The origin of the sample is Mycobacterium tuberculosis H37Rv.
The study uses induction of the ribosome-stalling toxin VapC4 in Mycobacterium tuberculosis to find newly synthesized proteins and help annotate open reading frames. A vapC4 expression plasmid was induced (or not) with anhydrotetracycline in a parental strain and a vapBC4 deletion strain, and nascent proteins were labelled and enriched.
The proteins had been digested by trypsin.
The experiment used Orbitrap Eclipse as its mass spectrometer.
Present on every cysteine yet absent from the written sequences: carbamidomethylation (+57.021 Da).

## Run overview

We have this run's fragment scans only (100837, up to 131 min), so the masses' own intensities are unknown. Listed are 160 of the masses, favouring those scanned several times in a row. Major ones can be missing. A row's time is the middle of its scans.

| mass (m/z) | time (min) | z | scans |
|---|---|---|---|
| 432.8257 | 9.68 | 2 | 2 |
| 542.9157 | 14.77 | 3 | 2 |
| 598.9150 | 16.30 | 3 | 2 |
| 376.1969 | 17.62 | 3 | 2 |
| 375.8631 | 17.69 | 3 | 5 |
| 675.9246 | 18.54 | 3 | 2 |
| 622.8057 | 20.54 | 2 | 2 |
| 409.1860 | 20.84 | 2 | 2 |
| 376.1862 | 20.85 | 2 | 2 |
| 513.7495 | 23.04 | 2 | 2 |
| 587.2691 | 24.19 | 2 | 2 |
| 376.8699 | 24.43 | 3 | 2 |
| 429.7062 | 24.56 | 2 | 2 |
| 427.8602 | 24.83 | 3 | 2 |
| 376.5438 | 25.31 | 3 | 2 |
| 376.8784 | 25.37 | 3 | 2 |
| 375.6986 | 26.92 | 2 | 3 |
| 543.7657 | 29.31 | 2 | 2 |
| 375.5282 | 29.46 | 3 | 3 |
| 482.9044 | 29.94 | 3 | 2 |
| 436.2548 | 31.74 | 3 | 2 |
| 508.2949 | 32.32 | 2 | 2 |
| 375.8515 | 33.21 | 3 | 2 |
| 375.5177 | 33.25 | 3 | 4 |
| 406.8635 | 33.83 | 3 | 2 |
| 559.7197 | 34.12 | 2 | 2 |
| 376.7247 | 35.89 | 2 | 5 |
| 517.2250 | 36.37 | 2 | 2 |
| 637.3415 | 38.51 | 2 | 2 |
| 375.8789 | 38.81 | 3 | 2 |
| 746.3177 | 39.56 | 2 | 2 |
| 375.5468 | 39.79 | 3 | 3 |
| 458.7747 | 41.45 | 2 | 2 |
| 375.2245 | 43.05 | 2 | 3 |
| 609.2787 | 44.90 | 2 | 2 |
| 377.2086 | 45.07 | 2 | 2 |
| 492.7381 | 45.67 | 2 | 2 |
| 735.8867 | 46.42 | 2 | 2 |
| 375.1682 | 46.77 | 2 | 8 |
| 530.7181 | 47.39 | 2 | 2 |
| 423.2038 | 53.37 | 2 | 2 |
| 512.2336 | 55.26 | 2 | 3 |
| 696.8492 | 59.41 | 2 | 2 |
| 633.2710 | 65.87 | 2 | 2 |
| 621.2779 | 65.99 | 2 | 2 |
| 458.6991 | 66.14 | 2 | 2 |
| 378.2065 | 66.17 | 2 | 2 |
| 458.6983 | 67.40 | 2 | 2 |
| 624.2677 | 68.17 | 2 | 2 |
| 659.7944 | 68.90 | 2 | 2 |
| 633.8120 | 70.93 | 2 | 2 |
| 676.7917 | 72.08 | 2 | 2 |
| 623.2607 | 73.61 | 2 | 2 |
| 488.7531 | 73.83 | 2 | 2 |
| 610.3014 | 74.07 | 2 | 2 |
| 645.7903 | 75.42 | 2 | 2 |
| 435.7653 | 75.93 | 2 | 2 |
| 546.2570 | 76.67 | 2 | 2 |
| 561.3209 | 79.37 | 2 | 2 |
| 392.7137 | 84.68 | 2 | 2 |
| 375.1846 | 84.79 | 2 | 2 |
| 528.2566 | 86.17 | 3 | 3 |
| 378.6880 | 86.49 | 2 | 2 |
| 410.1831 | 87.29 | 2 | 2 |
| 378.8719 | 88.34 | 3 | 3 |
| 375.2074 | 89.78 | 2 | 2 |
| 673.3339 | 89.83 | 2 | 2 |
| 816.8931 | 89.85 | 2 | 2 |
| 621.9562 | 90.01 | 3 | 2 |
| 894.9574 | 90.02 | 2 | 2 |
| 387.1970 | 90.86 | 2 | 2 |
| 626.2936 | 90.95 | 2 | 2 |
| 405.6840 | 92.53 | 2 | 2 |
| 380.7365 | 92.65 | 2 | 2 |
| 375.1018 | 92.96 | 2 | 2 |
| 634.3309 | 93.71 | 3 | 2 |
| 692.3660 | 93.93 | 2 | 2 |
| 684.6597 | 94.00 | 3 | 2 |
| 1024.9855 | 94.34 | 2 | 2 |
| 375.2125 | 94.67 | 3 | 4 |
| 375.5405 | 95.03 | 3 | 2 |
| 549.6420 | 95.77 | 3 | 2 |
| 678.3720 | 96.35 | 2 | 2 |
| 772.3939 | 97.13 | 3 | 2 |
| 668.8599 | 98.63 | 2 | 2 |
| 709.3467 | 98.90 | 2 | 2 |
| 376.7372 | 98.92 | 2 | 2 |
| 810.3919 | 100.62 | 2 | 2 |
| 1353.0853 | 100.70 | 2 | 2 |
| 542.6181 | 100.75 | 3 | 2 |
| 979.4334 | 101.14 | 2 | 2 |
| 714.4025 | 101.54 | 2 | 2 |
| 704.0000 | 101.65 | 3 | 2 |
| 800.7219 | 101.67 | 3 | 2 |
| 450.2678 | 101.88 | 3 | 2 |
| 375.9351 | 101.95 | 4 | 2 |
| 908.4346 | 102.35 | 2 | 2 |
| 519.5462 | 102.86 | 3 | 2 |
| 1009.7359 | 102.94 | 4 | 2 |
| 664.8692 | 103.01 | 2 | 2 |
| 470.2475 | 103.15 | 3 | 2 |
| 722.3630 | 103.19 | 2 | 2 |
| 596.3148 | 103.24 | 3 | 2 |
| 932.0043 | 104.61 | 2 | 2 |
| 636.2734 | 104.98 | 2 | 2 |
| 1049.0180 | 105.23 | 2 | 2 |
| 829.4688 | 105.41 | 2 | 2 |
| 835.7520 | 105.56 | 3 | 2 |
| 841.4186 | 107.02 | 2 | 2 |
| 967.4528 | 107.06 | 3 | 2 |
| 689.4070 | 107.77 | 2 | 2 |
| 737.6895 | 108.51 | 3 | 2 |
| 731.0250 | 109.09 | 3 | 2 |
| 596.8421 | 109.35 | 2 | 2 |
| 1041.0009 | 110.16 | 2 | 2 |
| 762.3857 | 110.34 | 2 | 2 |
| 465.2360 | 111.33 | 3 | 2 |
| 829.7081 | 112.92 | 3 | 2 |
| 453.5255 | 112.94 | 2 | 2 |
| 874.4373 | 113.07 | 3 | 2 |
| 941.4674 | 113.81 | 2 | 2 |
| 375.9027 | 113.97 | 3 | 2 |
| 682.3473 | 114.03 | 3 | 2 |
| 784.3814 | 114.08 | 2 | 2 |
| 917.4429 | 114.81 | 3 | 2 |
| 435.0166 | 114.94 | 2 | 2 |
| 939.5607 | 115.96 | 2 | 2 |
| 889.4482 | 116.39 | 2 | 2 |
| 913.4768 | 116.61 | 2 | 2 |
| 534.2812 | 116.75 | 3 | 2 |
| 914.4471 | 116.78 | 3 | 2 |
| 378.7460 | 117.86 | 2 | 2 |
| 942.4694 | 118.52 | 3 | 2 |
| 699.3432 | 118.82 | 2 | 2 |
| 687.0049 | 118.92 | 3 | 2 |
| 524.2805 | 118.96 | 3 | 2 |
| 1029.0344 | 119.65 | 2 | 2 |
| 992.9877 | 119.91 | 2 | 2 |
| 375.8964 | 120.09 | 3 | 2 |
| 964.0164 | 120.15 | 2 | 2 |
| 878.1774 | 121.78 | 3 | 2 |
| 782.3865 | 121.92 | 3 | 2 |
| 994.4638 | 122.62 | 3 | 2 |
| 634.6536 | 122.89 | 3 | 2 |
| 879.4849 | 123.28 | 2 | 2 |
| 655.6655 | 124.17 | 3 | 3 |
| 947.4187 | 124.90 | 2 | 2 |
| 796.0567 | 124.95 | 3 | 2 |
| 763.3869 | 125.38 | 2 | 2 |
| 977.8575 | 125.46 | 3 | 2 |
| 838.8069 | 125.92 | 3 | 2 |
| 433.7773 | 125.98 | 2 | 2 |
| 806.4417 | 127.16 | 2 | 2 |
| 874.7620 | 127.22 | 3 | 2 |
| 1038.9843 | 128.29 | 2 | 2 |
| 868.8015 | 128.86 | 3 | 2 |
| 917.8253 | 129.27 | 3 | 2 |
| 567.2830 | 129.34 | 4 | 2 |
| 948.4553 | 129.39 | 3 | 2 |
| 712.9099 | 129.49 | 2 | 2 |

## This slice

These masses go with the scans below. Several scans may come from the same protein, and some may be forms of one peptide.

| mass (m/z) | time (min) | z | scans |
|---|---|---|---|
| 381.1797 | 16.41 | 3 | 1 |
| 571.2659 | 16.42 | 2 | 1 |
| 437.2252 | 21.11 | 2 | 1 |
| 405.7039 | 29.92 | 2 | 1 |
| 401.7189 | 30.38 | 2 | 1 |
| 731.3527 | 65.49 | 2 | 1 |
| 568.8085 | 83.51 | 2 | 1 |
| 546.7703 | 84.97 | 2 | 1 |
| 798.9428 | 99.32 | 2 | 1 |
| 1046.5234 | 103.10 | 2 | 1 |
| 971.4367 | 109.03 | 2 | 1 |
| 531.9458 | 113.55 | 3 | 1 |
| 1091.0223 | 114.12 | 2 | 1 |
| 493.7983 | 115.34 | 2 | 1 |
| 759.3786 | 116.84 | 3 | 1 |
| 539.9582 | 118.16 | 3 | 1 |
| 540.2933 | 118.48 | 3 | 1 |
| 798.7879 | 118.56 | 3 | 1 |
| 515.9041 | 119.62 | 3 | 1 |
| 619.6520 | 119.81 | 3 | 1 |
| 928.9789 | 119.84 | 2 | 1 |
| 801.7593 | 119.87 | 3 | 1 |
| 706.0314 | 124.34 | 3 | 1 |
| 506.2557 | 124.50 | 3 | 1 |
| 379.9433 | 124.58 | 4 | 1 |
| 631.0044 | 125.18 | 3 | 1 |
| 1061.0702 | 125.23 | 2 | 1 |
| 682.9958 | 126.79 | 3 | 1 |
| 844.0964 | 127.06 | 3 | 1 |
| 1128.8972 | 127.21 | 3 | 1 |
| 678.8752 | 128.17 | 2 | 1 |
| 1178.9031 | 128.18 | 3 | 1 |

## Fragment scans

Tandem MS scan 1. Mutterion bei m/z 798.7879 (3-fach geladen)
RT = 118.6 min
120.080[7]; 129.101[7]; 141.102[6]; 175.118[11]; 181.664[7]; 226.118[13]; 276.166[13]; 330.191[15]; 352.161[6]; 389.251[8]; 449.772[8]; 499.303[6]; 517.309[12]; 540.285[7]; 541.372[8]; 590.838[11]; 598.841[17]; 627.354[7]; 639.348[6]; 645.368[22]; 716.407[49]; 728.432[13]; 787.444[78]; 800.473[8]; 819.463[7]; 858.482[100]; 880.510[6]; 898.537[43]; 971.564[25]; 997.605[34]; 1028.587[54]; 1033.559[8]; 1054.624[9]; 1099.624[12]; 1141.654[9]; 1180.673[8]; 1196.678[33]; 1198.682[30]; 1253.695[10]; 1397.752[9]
Possible sequences:
#1 KLTGQTVAVVGSGPAGLAAAQQLTR [99%]
Protein: Glutamate synthase [NADPH] small chain (gltD, P9WN19)
Annotated peaks: 175.118 y1, 276.166 y2, 389.251 y3, 517.309 y4, 645.368 y5, 716.407 y6, 787.444 y7, 858.482 y8, 971.564 y9, 1028.587 y10, 1099.624 y11, 1196.678 y12, 598.841 y12++, 1253.695 y13, 627.354 y13++, 1397.752 y15, 728.432 b7, 898.537 b9, 449.772 b9++, 997.605 b10, 499.303 b10++, 1054.624 b11, 1141.654 b12, 1198.682 b13, 1180.673 b13-H2O, 590.838 b13-H2O++, 226.118 int(GPA)

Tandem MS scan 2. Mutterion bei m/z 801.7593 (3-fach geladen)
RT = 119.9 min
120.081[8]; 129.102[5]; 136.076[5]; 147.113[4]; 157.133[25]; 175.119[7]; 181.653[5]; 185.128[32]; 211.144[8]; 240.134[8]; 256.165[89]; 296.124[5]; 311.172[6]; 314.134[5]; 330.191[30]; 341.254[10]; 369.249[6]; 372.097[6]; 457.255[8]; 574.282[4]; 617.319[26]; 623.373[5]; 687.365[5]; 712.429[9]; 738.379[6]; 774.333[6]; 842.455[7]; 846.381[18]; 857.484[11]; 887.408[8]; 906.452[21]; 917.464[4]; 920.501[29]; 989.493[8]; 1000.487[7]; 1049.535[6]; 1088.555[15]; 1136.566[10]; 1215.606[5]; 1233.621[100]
Possible sequences:
#1 AGPPTVHSEIVPAAAVPTLVDM[+15.9949]SK [60%]
Protein: Universal stress protein Rv2623 (Rv2623, P9WFD7), if the peptide is right
Annotated peaks: 147.113 y1, 906.452 y8, 989.493 b10, 1088.555 b11, 129.102 y1-H2O

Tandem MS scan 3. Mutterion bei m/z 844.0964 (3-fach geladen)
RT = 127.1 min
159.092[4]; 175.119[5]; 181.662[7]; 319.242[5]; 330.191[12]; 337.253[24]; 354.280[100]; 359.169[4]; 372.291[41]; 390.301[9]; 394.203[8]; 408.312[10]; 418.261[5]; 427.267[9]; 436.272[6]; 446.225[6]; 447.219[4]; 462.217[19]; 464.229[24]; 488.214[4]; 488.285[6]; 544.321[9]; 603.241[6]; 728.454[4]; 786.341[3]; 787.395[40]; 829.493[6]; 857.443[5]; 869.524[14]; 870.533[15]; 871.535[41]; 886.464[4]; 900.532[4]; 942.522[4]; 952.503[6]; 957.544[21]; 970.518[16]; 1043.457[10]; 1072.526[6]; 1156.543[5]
Possible sequences:
#1 PRTDNDSWAITESVGATALGVAAAR isolated at M+1 [90%]
Protein: Putative S-adenosyl-L-methionine-dependent methyltransferase Rv3767c (Rv3767c, P9WFH5)
Annotated peaks: 175.119 y1, 544.321 y6, 728.454 y8, 829.493 y9, 900.532 y10, 957.544 y11, 786.341 b7, 1043.457 b9, 1156.543 b10, 159.092 imm W

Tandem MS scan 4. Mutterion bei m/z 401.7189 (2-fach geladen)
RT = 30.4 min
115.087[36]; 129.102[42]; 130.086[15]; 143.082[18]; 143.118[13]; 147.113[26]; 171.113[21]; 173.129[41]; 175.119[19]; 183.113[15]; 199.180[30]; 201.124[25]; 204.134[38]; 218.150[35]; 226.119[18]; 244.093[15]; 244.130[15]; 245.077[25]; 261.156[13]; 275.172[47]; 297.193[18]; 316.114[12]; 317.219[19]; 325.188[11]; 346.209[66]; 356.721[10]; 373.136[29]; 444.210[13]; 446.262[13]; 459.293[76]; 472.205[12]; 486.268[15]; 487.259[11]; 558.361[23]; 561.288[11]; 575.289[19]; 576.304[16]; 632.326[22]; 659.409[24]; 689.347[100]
Possible sequences:
#1 LGADEVAK [99%]
Protein: ESX-3 secretion system ATPase EccB3 (eccB3, P9WNR3)
Annotated peaks: 147.113 y1, 218.150 y2, 317.219 y3, 446.262 y4, 561.288 y5, 632.326 y6, 689.347 y7, 171.113 b2, 129.102 y1-H2O, 130.086 y1-NH3, 201.124 y2-NH3, 143.118 a2, 244.093 int(GAD), 316.114 int(ADE), 373.136 int(GADE)
Probable co-eluting peptide: AATVIAAGK (2+, m/z 401.25): 143.082 b2, 204.134 y2, 244.130 b3, 275.172 y3, 346.209 y4, 459.293 y5, 558.361 y6, 659.409 y7

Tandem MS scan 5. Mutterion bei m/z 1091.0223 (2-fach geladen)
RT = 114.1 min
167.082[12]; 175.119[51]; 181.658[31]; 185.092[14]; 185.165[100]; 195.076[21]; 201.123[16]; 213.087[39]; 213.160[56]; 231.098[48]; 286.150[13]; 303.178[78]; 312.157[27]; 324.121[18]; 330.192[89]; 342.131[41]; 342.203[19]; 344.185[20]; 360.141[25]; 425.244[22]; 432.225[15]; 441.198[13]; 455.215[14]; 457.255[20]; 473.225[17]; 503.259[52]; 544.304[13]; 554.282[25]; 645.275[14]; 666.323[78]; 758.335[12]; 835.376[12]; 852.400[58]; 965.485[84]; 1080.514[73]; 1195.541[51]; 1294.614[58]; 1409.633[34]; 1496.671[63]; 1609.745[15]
Possible sequences:
#1 LVETEISDVDDLWYAEQR [99%]
Protein: Putative S-adenosyl-L-methionine-dependent methyltransferase Rv3767c (Rv3767c, P9WFH5)
Annotated peaks: 175.119 y1, 303.178 y2, 432.225 y3, 503.259 y4, 666.323 y5, 852.400 y6, 965.485 y7, 1080.514 y8, 1195.541 y9, 1294.614 y10, 1409.633 y11, 1496.671 y12, 1609.745 y13, 213.160 b2, 342.203 b3, 286.150 y2-NH3, 835.376 y6-NH3, 425.244 b4-H2O, 554.282 b5-H2O, 185.165 a2, 201.123 int(IS), 213.087 int(ET-H2O), 231.098 int(ET), 342.131 int(ETE-H2O), 344.185 int(TEI), 360.141 int(ETE), 473.225 int(ETEI)

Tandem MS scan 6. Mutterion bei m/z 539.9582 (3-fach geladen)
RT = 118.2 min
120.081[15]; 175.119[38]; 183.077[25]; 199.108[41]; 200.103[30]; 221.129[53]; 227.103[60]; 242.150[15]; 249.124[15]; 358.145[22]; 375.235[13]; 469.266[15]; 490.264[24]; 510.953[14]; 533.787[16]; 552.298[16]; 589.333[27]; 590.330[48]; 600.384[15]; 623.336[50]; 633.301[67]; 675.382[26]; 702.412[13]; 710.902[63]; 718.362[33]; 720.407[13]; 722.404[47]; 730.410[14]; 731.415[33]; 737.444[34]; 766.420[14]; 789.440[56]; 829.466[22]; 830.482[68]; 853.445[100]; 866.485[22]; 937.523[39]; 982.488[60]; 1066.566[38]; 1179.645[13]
Possible sequences:
#1 RYPSEPVSLVDVTR [99%]
Protein: ESX-3 secretion system ATPase EccB3 (eccB3, P9WNR3)
Annotated peaks: 175.119 y1, 375.235 y3, 490.264 y4, 589.333 y5, 702.412 y6, 789.440 y7, 633.301 b5

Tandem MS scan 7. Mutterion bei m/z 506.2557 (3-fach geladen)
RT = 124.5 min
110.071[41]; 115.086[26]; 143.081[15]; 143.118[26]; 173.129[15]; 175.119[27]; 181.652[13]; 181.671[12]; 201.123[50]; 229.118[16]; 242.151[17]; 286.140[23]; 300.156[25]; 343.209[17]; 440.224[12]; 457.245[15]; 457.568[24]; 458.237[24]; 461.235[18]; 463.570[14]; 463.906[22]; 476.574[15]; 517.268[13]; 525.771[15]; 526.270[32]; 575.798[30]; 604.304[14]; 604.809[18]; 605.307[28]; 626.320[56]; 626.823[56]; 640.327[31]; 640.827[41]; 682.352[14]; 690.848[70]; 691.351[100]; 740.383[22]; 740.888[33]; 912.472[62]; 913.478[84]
Possible sequences:
#1 AGHTVTVFEREDR [90%]
Protein: Glutamate synthase [NADPH] small chain (gltD, P9WN19)
Annotated peaks: 175.119 y1, 526.270 y8++, 575.798 y9++, 626.320 y10++, 463.570 y11+++, 605.307 b11-H2O++, 110.071 imm H, 463.906 y11+++ isotope, 626.823 y10++ isotope

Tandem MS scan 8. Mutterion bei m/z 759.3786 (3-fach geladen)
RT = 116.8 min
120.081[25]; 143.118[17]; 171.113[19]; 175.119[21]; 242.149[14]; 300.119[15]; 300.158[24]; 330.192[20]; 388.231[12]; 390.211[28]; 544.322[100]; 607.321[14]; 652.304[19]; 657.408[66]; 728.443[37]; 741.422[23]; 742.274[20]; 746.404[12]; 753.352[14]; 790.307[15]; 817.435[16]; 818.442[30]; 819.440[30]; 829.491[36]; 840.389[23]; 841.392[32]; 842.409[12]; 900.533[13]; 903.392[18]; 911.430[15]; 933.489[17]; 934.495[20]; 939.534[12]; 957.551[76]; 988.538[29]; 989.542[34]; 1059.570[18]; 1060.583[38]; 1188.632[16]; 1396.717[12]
Possible sequences:
#1 TDNDSWAITESVGATALGVAAAR [90%]
Protein: Putative S-adenosyl-L-methionine-dependent methyltransferase Rv3767c (Rv3767c, P9WFH5)
Annotated peaks: 175.119 y1, 388.231 y4, 544.322 y6, 657.408 y7, 728.443 y8, 829.491 y9, 900.533 y10, 957.551 y11, 790.307 b7, 903.392 b8, 939.534 y11-H2O, 242.149 int(ALG)
Probable co-eluting peptide: AVEIVGQAMTTDFASTFDGSAR (3+, m/z 758.70): 171.113 b2, 300.158 b3, 390.211 y4, 652.304 y6, 753.352 y7, 840.389 y8, 911.430 y9

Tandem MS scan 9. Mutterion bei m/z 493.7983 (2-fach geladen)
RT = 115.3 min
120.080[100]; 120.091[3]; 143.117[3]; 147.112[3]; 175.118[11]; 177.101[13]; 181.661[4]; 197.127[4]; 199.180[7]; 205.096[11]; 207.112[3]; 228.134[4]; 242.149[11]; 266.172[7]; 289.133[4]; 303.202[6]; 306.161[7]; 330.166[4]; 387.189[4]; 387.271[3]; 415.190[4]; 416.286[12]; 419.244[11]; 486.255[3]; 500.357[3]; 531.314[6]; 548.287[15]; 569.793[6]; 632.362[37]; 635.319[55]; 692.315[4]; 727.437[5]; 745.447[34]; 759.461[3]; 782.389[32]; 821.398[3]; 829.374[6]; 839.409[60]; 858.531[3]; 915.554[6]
Possible sequences:
#1 AGLLTDLGVK [99%]
Protein: Glutamate synthase [NADPH] small chain (gltD, P9WN19)
Annotated peaks: 147.112 y1, 303.202 y3, 416.286 y4, 531.314 y5, 632.362 y6, 745.447 y7, 858.531 y8, 915.554 y9, 242.149 b3, 727.437 y7-H2O, 330.166 int(LTD), 387.189 int(TDLG)
Probable co-eluting peptide: FGFSEIMR (2+, m/z 493.74): 175.118 y1, 205.096 b2, 306.161 y2, 419.244 y3, 548.287 y4, 635.319 y5, 782.389 y6, 839.409 y7

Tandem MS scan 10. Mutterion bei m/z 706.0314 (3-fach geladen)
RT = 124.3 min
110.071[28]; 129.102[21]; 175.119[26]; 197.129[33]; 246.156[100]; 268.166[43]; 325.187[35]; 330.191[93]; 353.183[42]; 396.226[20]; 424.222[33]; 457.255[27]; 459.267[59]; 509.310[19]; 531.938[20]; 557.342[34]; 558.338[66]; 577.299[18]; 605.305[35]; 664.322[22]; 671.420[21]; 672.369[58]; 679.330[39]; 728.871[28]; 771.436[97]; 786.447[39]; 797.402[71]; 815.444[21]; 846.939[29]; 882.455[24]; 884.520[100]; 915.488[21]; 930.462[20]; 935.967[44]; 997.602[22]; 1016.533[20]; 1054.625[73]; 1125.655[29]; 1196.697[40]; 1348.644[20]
Possible sequences:
#1 [-17.0265]-QGAIAVHQFEIMPRPPDAR [90%]
Protein: Glutamate synthase [NADPH] small chain (gltD, P9WN19)
Annotated peaks: 175.119 y1, 246.156 y2, 728.871 y12++, 797.402 y13++, 846.939 y14++, 882.455 y15++, 353.183 b4, 424.222 b5, 935.967 b17++, 325.187 a4, 396.226 a5, 110.071 imm H
Probable co-eluting peptide: AAHPDLPIDTATEDIVGVAGR (3+, m/z 706.70): 459.267 y5, 558.338 y6, 605.305 b6, 671.420 y7, 786.447 y8, 815.444 b8, 915.488 y9, 1016.533 y10

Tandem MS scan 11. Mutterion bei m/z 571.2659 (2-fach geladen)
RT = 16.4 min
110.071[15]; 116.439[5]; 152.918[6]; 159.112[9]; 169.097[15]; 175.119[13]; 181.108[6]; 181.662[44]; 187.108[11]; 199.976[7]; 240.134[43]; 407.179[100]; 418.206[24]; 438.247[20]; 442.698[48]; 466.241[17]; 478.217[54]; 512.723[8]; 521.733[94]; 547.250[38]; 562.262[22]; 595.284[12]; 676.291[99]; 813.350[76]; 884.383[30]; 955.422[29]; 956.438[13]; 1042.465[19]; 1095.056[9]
Possible sequences:
#1 VSAAHEEGGER [99%]
Protein: Glutamate synthase [NADPH] small chain (gltD, P9WN19)
Annotated peaks: 175.119 y1, 418.206 y4, 547.250 y5, 676.291 y6, 813.350 y7, 407.179 y7++, 884.383 y8, 442.698 y8++, 955.422 y9, 478.217 y9++, 1042.465 y10, 521.733 y10++, 187.108 b2, 466.241 b5, 595.284 b6, 512.723 y10-H2O++, 169.097 b2-H2O, 240.134 b3-H2O, 159.112 a2, 438.247 a5, 562.262 precursor-H2O++, 110.071 imm H

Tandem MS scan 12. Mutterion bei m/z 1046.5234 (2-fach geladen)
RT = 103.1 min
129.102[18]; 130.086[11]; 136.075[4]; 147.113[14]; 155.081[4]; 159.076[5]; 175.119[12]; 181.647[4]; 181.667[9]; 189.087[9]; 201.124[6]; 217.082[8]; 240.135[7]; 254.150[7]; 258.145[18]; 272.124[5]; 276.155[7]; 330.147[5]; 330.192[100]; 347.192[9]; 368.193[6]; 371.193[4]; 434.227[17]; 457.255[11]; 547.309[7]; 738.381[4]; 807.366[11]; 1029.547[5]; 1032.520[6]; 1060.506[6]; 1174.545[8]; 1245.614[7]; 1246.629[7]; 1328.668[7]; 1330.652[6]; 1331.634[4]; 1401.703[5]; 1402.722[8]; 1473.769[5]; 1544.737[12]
Possible sequences:
#1 SEGTEFRPGVNVGVDISAEK isolated at M+1 [99%]
Protein: Glutamate synthase [NADPH] small chain (gltD, P9WN19)
Annotated peaks: 147.113 y1, 276.155 y2, 347.192 y3, 434.227 y4, 547.309 y5, 217.082 b2, 807.366 b7, 1060.506 b10, 1174.545 b11, 1544.737 b15, 129.102 y1-H2O, 130.086 y1-NH3, 258.145 y2-H2O, 189.087 a2, 254.150 int(PGV), 272.124 int(GVD), 368.193 int(PGVN), 371.193 int(VGVD)

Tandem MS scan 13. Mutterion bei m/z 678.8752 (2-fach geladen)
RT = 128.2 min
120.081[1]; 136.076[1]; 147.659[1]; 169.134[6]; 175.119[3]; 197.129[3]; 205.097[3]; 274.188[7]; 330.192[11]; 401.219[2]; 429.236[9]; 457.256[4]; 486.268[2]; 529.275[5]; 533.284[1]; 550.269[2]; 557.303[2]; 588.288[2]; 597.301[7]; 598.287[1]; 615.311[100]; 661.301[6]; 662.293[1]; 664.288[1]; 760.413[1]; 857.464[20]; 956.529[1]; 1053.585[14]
Possible sequences:
#1 FGVPVPNLTAWR [99%]
Protein: Phospholipase C B (plcB, P9WIB3) (or a close relative)
Annotated peaks: 175.119 y1, 533.284 y4, 760.413 y6, 857.464 y7, 429.236 y7++, 956.529 y8, 1053.585 y9, 205.097 b2, 401.219 b4, 120.081 imm F

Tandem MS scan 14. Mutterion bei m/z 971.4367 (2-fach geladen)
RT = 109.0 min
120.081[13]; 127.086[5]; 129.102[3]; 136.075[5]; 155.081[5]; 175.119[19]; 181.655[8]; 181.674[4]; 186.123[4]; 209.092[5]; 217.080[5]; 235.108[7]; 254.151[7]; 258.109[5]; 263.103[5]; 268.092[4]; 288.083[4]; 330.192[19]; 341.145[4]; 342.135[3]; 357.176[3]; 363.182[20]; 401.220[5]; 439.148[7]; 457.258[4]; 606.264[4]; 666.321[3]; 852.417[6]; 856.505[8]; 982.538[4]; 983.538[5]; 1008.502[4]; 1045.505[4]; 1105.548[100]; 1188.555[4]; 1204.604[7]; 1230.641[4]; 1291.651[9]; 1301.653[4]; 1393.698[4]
Possible sequences:
#1 GDDFDTSVPGVFVAGDMGR [99%]
Protein: Glutamate synthase [NADPH] small chain (gltD, P9WN19)
Annotated peaks: 175.119 y1, 363.182 y3, 606.264 y6, 852.417 y8, 1008.502 y10, 1105.548 y11, 1204.604 y12, 1291.651 y13, 288.083 b3, 127.086 int(PG-CO), 155.081 int(PG), 235.108 int(DF-CO), 254.151 int(VPG), 263.103 int(DF), 401.220 int(PGVF), 120.081 imm F

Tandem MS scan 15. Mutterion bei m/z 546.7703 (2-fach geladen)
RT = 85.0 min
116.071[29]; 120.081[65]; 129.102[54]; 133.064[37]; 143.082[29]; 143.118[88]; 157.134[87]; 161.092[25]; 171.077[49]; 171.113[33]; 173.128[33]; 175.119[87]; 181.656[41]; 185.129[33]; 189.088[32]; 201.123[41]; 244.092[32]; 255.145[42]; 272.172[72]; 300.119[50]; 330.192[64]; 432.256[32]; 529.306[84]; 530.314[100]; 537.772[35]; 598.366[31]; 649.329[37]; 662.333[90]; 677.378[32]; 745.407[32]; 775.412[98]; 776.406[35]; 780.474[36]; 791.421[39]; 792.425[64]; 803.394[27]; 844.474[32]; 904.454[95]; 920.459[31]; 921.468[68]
Possible sequences:
#1 STELDQFPR [99%]
Protein: ESX-3 secretion system ATPase EccB3 (eccB3, P9WNR3)
Annotated peaks: 175.119 y1, 272.172 y2, 662.333 y5, 775.412 y6, 904.454 y7, 189.088 b2, 255.145 y2-NH3, 171.077 b2-H2O, 300.119 b3-H2O, 161.092 a2, 537.772 precursor-H2O++, 120.081 imm F

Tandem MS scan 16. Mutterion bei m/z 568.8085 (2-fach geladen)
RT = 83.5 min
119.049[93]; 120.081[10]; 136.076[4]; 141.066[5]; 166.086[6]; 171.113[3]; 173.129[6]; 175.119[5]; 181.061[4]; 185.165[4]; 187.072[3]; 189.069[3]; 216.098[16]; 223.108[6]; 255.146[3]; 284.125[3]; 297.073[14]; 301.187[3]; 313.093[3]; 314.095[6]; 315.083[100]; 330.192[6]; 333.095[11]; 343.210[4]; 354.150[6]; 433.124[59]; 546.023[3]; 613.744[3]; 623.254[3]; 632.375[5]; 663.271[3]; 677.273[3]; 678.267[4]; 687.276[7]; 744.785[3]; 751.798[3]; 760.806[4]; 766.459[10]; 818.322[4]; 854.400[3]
Possible sequences:
#1 SPADPAAALAPR [90%]
Protein: Polyribonucleotide nucleotidyltransferase (gpsI, A0A655IDY8) (or a close relative)
Annotated peaks: 175.119 y1, 343.210 y3, 766.459 y8, 255.146 y2-NH3

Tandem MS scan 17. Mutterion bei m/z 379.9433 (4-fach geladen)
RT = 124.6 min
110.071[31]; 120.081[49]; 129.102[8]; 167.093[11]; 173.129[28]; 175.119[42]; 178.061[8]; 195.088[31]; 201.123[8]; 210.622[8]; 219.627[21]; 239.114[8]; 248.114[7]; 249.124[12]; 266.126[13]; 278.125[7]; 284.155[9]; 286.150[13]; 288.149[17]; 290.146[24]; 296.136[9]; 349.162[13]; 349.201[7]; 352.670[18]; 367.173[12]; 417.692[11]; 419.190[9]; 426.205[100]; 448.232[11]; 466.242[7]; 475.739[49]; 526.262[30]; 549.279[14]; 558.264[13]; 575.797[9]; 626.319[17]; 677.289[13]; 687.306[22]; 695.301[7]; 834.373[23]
Same neutral mass as scan 7, in a different charge state and at about the same time. The peaks in common include that scan's y1, y8++, y9++ and y10++.
Possible sequences:
#1 AGHTVTVFEREDR [99%]
Protein: Glutamate synthase [NADPH] small chain (gltD, P9WN19)
Annotated peaks: 175.119 y1, 290.146 y2, 419.190 y3, 288.149 y4++, 352.670 y5++, 426.205 y6++, 475.739 y7++, 526.262 y8++, 575.797 y9++, 626.319 y10++, 266.126 b3, 367.173 b4, 466.242 b5, 558.264 y4-NH3, 687.306 y5-NH3, 834.373 y6-NH3, 417.692 y6-NH3++, 248.114 b3-H2O, 349.162 b4-H2O, 448.232 b5-H2O, 549.279 b6-H2O, 167.093 int(GH-CO), 173.129 int(TV-CO), 195.088 int(GH), 201.123 int(TV), 239.114 int(HT), 278.125 int(GHT-H2O), 286.150 int(ER), 296.136 int(GHT), 110.071 imm H, 120.081 imm F

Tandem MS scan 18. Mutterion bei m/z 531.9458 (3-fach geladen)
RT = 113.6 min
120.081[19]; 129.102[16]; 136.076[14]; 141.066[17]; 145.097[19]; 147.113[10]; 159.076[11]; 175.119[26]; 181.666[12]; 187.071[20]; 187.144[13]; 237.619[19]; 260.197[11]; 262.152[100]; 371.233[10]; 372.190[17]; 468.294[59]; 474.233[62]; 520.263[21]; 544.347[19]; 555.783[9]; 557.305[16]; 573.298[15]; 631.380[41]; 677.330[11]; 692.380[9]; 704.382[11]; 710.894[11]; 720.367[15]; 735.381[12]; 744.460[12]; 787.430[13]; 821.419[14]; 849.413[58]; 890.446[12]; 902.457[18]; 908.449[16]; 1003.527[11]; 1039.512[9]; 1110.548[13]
Possible sequences:
#1 ADALLAHDTLVPDSR [99%]
Protein: ESX-3 secretion system ATPase EccB3 (eccB3, P9WNR3)
Annotated peaks: 175.119 y1, 262.152 y2, 474.233 y4, 237.619 y4++, 573.298 y5, 787.430 y7, 902.457 y8, 1039.512 y9, 520.263 y9++, 1110.548 y10, 555.783 y10++, 704.382 y13++, 187.071 b2, 692.380 b7, 908.449 b9, 890.446 b9-H2O, 1003.527 b10-H2O, 159.076 a2

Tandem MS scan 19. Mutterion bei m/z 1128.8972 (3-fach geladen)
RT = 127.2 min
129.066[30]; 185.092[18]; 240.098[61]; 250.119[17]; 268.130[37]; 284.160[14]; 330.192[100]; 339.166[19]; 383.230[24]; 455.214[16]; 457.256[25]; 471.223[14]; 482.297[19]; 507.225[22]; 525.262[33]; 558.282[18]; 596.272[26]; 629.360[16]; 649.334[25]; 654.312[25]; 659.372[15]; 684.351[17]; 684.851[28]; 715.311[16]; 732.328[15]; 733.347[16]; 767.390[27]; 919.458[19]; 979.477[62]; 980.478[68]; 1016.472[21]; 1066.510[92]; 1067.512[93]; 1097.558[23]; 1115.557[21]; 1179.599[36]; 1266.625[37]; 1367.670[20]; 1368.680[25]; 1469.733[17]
Possible sequences:
#1 VALAAGTGYFTQTVGGGPDAPGAGSLFWVSDTGVR isolated at M+2 [45%]
Protein: ESX-3 secretion system ATPase EccB3 (eccB3, P9WNR3), if the peptide is right
Annotated peaks: 919.458 y8, 1066.510 y9, 1179.599 y10, 1266.625 y11, 525.262 y9-NH3++, 1067.512 y9 isotope

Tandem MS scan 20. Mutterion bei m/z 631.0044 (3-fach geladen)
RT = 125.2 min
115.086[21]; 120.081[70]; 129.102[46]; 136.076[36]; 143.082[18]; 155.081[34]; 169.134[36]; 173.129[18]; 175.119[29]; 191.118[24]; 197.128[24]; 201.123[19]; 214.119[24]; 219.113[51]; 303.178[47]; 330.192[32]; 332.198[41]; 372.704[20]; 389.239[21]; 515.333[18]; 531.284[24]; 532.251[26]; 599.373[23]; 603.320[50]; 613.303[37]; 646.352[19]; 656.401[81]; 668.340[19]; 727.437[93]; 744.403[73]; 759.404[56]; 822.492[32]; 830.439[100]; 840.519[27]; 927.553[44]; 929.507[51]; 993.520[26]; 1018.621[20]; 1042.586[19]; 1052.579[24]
Possible sequences:
#1 AAAATTAGAFMSLAGPIIEK [90%]
Protein: Phospholipase C B (plcB, P9WIB3)
Annotated peaks: 389.239 y3, 599.373 y5, 656.401 y6, 727.437 y7, 840.519 y8, 927.553 y9, 143.082 b2, 214.119 b3, 129.102 y1-H2O, 744.403 y15-H2O++, 830.439 y17-H2O++, 668.340 b9-H2O, 115.086 a2, 155.081 int(GP), 173.129 int(SL-CO), 191.118 int(AF-CO), 201.123 int(SL), 219.113 int(AF), 120.081 imm F

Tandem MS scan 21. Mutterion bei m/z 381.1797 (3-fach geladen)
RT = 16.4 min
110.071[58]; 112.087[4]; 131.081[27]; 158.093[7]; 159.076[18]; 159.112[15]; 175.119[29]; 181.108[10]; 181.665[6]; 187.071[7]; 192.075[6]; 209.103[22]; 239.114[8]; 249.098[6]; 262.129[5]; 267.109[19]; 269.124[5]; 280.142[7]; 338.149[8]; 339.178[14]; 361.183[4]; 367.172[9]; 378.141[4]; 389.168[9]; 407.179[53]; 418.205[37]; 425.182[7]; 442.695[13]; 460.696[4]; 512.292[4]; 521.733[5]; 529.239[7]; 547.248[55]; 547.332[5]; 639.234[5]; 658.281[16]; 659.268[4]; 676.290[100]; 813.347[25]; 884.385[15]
Same neutral mass as scan 11, in a different charge state and at about the same time. Recurring here: scan 11's y4, y5, y6, y7, y7++, y8, y8++ and y10++.
Possible sequences:
#1 VSAAHEEGGER [99%]
Protein: Glutamate synthase [NADPH] small chain (gltD, P9WN19)
Annotated peaks: 175.119 y1, 361.183 y3, 418.205 y4, 547.248 y5, 676.290 y6, 813.347 y7, 407.179 y7++, 884.385 y8, 442.695 y8++, 521.733 y10++, 158.093 y1-NH3, 529.239 y5-H2O, 658.281 y6-H2O, 659.268 y6-NH3, 159.112 a2, 131.081 int(SA-CO), 159.076 int(SA), 181.108 int(AH-CO), 187.071 int(EG), 209.103 int(AH), 239.114 int(HE-CO), 249.098 int(HE-H2O), 267.109 int(HE), 280.142 int(AAH), 338.149 int(AHE), 367.172 int(SAAH), 110.071 imm H, 112.087 imm R-NH3

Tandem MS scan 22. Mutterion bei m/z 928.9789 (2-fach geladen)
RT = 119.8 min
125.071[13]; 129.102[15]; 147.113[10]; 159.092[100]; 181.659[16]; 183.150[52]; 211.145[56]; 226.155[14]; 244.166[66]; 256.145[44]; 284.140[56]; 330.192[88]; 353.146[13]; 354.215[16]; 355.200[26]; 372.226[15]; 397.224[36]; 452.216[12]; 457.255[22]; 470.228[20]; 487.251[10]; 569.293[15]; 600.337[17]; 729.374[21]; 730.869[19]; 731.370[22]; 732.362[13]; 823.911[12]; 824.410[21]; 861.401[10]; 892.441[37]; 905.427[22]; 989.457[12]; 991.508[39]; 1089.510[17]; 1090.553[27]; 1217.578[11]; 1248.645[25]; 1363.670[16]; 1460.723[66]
Possible sequences:
#1 LPWPDGTVVYELDQPK [99%]
Protein: Putative S-adenosyl-L-methionine-dependent methyltransferase Rv3767c (Rv3767c, P9WFH5)
Annotated peaks: 147.113 y1, 244.166 y2, 372.226 y3, 487.251 y4, 600.337 y5, 729.374 y6, 892.441 y7, 991.508 y8, 1248.645 y11, 1363.670 y12, 1460.723 y13, 730.869 y13++, 823.911 y14++, 211.145 b2, 397.224 b3, 129.102 y1-H2O, 226.155 y2-H2O, 354.215 y3-H2O, 355.200 y3-NH3, 470.228 y4-NH3, 183.150 a2, 256.145 int(PW-CO), 284.140 int(PW), 569.293 int(PDGTVV), 159.092 imm W, 731.370 y13++ isotope, 824.410 y14++ isotope

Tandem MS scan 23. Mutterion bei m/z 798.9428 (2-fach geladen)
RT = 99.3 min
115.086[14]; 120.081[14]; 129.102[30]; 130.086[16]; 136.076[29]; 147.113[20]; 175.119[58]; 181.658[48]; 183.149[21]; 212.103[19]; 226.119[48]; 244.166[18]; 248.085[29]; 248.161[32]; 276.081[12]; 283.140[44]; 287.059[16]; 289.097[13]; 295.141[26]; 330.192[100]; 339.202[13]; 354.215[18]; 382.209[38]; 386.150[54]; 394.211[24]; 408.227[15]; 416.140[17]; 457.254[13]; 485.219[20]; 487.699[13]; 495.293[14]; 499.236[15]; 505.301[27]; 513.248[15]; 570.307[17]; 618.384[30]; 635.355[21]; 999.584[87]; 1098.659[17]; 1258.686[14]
Possible sequences:
#1 LPQCVPNAVLGTVTK [99%]
Protein: Phospholipase C B (plcB, P9WIB3)
Annotated peaks: 147.113 y1, 248.161 y2, 505.301 y5, 618.384 y6, 999.584 y10, 1098.659 y11, 1258.686 y12, 339.202 b3, 499.236 b4, 129.102 y1-H2O, 130.086 y1-NH3, 183.149 a2, 283.140 int(PNA), 382.209 int(VPNA), 386.150 int(PQC), 485.219 int(PQCV), 495.293 int(PNAVL)

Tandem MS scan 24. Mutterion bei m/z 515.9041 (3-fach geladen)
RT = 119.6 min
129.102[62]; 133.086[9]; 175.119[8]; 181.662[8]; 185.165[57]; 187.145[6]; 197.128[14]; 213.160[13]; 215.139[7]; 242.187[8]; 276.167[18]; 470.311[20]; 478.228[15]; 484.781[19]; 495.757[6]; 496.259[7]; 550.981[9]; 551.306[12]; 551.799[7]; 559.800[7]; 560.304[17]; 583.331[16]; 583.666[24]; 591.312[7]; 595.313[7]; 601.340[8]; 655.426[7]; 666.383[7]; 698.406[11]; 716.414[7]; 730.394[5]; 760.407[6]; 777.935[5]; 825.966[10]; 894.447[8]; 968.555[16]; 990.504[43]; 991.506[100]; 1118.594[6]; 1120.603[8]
Possible sequences:
#1 SFDHYFGTLSDTR [90%]
Protein: Phospholipase C B (plcB, P9WIB3)
Annotated peaks: 175.119 y1, 276.167 y2, 478.228 y4, 591.312 y5
Probable co-eluting peptide: LTVPPSAPTTKPTDGKPVVR (4+, m/z 516.05): 215.139 b2, 470.311 y4, 655.426 y6, 666.383 b7, 968.555 y9

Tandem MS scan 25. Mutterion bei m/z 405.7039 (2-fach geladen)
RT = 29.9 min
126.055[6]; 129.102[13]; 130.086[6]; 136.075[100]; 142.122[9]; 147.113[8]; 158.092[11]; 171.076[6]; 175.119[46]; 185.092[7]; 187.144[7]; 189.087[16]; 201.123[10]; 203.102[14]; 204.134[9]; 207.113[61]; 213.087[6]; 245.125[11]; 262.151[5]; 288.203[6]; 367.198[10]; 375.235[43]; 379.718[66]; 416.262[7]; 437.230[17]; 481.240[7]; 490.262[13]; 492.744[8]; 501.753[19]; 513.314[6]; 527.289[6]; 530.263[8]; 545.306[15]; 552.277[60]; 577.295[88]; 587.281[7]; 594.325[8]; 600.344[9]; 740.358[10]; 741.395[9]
Possible sequences:
#1 SELNYGK [99%]
Protein: Polyribonucleotide nucleotidyltransferase (gpsI, A0A655IDY8) (or a close relative)
Annotated peaks: 147.113 y1, 204.134 y2, 367.198 y3, 481.240 y4, 594.325 y5, 129.102 y1-H2O, 130.086 y1-NH3, 577.295 y5-NH3, 189.087 a2, 136.075 imm Y

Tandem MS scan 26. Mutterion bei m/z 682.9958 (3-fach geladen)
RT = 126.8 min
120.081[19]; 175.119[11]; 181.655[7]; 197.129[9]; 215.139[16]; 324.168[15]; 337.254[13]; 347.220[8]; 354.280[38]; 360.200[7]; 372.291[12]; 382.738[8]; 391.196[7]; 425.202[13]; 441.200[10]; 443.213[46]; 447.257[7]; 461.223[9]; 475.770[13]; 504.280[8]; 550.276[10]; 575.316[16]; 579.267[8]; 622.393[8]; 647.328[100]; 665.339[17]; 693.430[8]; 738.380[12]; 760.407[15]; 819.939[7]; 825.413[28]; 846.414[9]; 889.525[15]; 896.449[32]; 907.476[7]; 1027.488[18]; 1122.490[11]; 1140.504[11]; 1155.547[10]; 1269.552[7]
Possible sequences:
#1 ELEGVHQAM[+15.9949]EFLPW[+3.9949]ANR [40%]
Protein: Glutamate synthase [NADPH] small chain (gltD, P9WN19), if the peptide is right
Annotated peaks: 175.119 y1, 360.200 y3, 550.276 y4, 647.328 y5, 324.168 y5++, 760.407 y6, 907.476 y7, 1140.504 b10, 846.414 b8-H2O, 1122.490 b10-H2O, 1269.552 b11-H2O, 215.139 a2, 120.081 imm F

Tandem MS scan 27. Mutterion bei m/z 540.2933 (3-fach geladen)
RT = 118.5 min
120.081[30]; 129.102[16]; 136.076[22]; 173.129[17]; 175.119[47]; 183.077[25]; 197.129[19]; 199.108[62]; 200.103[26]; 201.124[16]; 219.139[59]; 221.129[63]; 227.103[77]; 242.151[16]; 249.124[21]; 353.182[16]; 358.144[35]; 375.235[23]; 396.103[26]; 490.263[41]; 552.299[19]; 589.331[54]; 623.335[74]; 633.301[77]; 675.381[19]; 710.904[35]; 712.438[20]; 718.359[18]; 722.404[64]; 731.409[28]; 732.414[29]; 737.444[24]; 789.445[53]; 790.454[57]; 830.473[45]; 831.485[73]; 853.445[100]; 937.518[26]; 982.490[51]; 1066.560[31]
Possible sequences:
#1 RYPSEPVSLVDVTR isolated at M+1 [90%]
Protein: ESX-3 secretion system ATPase EccB3 (eccB3, P9WNR3)
Annotated peaks: 175.119 y1, 375.235 y3, 490.263 y4, 589.331 y5, 789.445 y7, 633.301 b5, 136.076 imm Y, 790.454 y7 isotope

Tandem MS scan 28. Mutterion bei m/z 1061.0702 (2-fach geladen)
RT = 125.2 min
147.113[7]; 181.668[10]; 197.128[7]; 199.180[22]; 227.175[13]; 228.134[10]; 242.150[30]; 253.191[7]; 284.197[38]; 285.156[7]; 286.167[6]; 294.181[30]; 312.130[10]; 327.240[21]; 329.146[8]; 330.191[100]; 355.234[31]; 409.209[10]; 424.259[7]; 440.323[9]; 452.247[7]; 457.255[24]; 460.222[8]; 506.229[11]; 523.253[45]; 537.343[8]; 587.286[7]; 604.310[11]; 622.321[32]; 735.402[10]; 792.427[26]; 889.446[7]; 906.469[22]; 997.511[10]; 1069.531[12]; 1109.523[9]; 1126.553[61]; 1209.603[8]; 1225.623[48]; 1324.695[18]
Possible sequences:
#1 LLGALNNTVVGYNGLVNDFK [99%]
Protein: Phospholipase C B (plcB, P9WIB3)
Annotated peaks: 147.113 y1, 294.181 y2, 409.209 y3, 523.253 y4, 622.321 y5, 735.402 y6, 792.427 y7, 906.469 y8, 1069.531 y9, 1126.553 y10, 1225.623 y11, 1324.695 y12, 227.175 b2, 284.197 b3, 355.234 b4, 506.229 y4-NH3, 604.310 y5-H2O, 889.446 y8-NH3, 1109.523 y10-NH3, 199.180 a2, 327.240 a4, 228.134 int(LN), 242.150 int(LGA), 285.156 int(NGL), 329.146 int(VND)

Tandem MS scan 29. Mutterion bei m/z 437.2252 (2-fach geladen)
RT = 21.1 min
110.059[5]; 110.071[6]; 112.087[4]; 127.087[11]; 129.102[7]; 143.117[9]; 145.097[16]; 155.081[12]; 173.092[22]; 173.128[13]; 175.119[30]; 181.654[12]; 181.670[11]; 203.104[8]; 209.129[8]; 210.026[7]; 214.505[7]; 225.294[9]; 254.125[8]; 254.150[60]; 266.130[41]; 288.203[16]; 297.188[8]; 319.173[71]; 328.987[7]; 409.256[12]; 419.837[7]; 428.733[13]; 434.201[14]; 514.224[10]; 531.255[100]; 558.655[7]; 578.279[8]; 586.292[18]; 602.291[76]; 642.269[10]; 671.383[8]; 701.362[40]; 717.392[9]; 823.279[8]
Possible sequences:
#1 ATVAPDGSR [99%]
Protein: Penicillin-binding protein PbpB (pbpB, L0T911)
Annotated peaks: 175.119 y1, 319.173 y3, 434.201 y4, 531.255 y5, 266.130 y5++, 602.291 y6, 701.362 y7, 173.092 b2, 514.224 y5-NH3, 155.081 b2-H2O, 254.150 b3-H2O, 145.097 a2, 112.087 imm R-NH3

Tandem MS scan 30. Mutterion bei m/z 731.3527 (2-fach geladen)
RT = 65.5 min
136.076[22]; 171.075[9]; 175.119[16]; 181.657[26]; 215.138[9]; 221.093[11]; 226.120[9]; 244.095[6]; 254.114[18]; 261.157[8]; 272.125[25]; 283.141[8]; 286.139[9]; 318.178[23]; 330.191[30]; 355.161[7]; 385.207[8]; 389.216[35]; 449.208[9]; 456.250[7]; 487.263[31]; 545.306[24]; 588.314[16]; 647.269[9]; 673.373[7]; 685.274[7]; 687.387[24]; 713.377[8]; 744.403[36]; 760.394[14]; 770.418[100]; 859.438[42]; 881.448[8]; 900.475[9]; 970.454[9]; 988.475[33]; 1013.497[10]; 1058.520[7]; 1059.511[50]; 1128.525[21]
Possible sequences:
#1 YGIDNEPQGVAGGGK [99%]
Protein: ESX-3 secretion system ATPase EccB3 (eccB3, P9WNR3)
Annotated peaks: 261.157 y3, 318.178 y4, 389.216 y5, 545.306 y7, 673.373 y8, 770.418 y9, 1013.497 y11, 1128.525 y12, 221.093 b2, 449.208 b4, 881.448 y10-H2O, 283.141 int(PQG), 286.139 int(GID), 355.161 int(EPQ), 136.076 imm Y

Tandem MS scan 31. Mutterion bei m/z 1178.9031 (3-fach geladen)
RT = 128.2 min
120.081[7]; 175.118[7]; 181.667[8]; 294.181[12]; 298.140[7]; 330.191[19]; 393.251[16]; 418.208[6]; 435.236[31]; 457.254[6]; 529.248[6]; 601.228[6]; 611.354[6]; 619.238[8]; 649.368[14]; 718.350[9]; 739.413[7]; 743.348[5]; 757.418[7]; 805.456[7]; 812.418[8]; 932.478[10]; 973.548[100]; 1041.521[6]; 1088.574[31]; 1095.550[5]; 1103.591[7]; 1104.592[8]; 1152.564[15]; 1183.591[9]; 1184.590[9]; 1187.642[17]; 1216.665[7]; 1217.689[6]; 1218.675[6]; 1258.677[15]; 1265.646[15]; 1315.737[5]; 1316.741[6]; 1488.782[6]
Possible sequences:
#1 GFDDTTPPVVFAQSGWNPMTQAVDPAGVTLPYR [90%]
Protein: Phospholipase C B (plcB, P9WIB3)
Annotated peaks: 175.118 y1, 435.236 y3, 649.368 y5, 805.456 y7, 973.548 y9, 1088.574 y10, 1187.642 y11, 1258.677 y12, 418.208 y3-NH3, 619.238 b6-H2O, 294.181 int(PPV), 393.251 int(PPVV), 529.248 int(PMTQA), 611.354 int(PPVVFA), 120.081 imm F

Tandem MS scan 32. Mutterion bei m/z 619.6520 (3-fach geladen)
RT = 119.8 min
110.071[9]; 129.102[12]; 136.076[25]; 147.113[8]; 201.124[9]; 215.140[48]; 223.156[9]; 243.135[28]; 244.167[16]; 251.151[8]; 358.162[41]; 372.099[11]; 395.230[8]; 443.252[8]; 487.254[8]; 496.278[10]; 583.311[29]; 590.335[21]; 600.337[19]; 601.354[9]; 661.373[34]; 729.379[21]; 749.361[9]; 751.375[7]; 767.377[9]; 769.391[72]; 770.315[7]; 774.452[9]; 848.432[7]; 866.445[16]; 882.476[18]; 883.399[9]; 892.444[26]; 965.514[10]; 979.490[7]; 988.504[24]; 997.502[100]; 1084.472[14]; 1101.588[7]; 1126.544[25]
The same neutral mass as scan 22, at another charge and at about the same time. Shared peaks include that scan's y1, y2, y4, y5, y6 and y7.
Possible sequences:
#1 LPWPDGTVVYELDQPK [99%]
Protein: Putative S-adenosyl-L-methionine-dependent methyltransferase Rv3767c (Rv3767c, P9WFH5)
Annotated peaks: 147.113 y1, 244.167 y2, 487.254 y4, 600.337 y5, 729.379 y6, 892.444 y7, 767.377 b7, 866.445 b8, 965.514 b9, 129.102 y1-H2O, 583.311 y5-NH3, 749.361 b7-H2O, 848.432 b8-H2O, 136.076 imm Y
Probable co-eluting peptide: LEDIWSTFTK (2+, m/z 620.32): 243.135 b2, 358.162 b3, 395.230 y3, 496.278 y4, 769.391 y6, 882.476 y7, 997.502 y8, 1126.544 y9

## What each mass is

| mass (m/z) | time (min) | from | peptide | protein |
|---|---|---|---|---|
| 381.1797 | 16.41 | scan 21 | VSAAHEEGGER | gltD |
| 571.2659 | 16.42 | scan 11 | VSAAHEEGGER | gltD |
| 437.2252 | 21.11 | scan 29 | ATVAPDGSR | pbpB |
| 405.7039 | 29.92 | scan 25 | SELNYGK | gpsI (or a close relative) |
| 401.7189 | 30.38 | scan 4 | LGADEVAK | eccB3 |
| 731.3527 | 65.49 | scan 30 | YGIDNEPQGVAGGGK | eccB3 |
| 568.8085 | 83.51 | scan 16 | SPADPAAALAPR | gpsI (or a close relative) |
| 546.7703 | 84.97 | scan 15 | STELDQFPR | eccB3 |
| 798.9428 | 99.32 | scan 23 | LPQCVPNAVLGTVTK | plcB |
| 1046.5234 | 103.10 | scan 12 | SEGTEFRPGVNVGVDISAEK isolated at M+1 | gltD |
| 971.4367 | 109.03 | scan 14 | GDDFDTSVPGVFVAGDMGR | gltD |
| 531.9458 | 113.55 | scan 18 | ADALLAHDTLVPDSR | eccB3 |
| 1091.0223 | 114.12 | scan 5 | LVETEISDVDDLWYAEQR | Rv3767c |
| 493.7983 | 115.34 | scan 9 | AGLLTDLGVK | gltD |
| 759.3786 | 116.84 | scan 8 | TDNDSWAITESVGATALGVAAAR | Rv3767c |
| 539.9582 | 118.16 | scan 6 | RYPSEPVSLVDVTR | eccB3 |
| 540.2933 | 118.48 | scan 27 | RYPSEPVSLVDVTR isolated at M+1 | eccB3 |
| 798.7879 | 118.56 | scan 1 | KLTGQTVAVVGSGPAGLAAAQQLTR | gltD |
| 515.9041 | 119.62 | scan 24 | SFDHYFGTLSDTR | plcB |
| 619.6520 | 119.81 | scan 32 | LPWPDGTVVYELDQPK | Rv3767c |
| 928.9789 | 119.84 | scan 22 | LPWPDGTVVYELDQPK | Rv3767c |
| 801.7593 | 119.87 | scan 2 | AGPPTVHSEIVPAAAVPTLVDM[+15.9949]SK (uncertain) | Rv2623, if the peptide is right |
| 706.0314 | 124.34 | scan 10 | [-17.0265]-QGAIAVHQFEIMPRPPDAR | gltD |
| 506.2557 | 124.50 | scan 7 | AGHTVTVFEREDR | gltD |
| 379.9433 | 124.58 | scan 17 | AGHTVTVFEREDR | gltD |
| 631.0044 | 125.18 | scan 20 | AAAATTAGAFMSLAGPIIEK | plcB |
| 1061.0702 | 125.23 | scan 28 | LLGALNNTVVGYNGLVNDFK | plcB |
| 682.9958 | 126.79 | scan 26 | ELEGVHQAM[+15.9949]EFLPW[+3.9949]ANR (only a guess) | gltD, if the peptide is right |
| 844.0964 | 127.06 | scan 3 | PRTDNDSWAITESVGATALGVAAAR isolated at M+1 | Rv3767c |
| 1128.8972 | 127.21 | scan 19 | VALAAGTGYFTQTVGGGPDAPGAGSLFWVSDTGVR isolated at M+2 (only a guess) | eccB3, if the peptide is right |
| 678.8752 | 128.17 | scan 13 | FGVPVPNLTAWR | plcB (or a close relative) |
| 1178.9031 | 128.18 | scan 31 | GFDDTTPPVVFAQSGWNPMTQAVDPAGVTLPYR | plcB |

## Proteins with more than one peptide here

- Scans 1, 7, 9, 10, 11, 12, 14, 17 and 21: 7 peptides of Glutamate synthase [NADPH] small chain (gltD, P9WN19). These scans cover residues 141-178, 206-225, 309-327, 342-352, 410-419 and 429-447 of its 488 residues. Scan 26 may belong here too.
- Scans 3, 5, 8, 22 and 32: 4 peptides of Putative S-adenosyl-L-methionine-dependent methyltransferase Rv3767c (Rv3767c, P9WFH5). These scans cover residues 2-26, 120-135 and 246-263 of its 314 residues.
- Scans 4, 6, 15, 18, 27 and 30: 5 peptides of ESX-3 secretion system ATPase EccB3 (eccB3, P9WNR3). These scans cover residues 147-155, 351-358, 369-382, 467-481 and 512-526 of its 538 residues. Scan 19 may belong here too.
- Scans 13, 20, 23, 24, 28 and 31: 6 peptides of Phospholipase C B (plcB, P9WIB3). These scans cover residues 19-38, 64-109, 252-271, 432-443 and 478-492 of its 521 residues. 1 of the peptides could also come from a close relative.
- Scans 16 and 25: 2 peptides of Polyribonucleotide nucleotidyltransferase (gpsI, A0A655IDY8). These scans cover residues 685-696 and 1058-1064 of its 1118 residues. Each could also come from a close relative.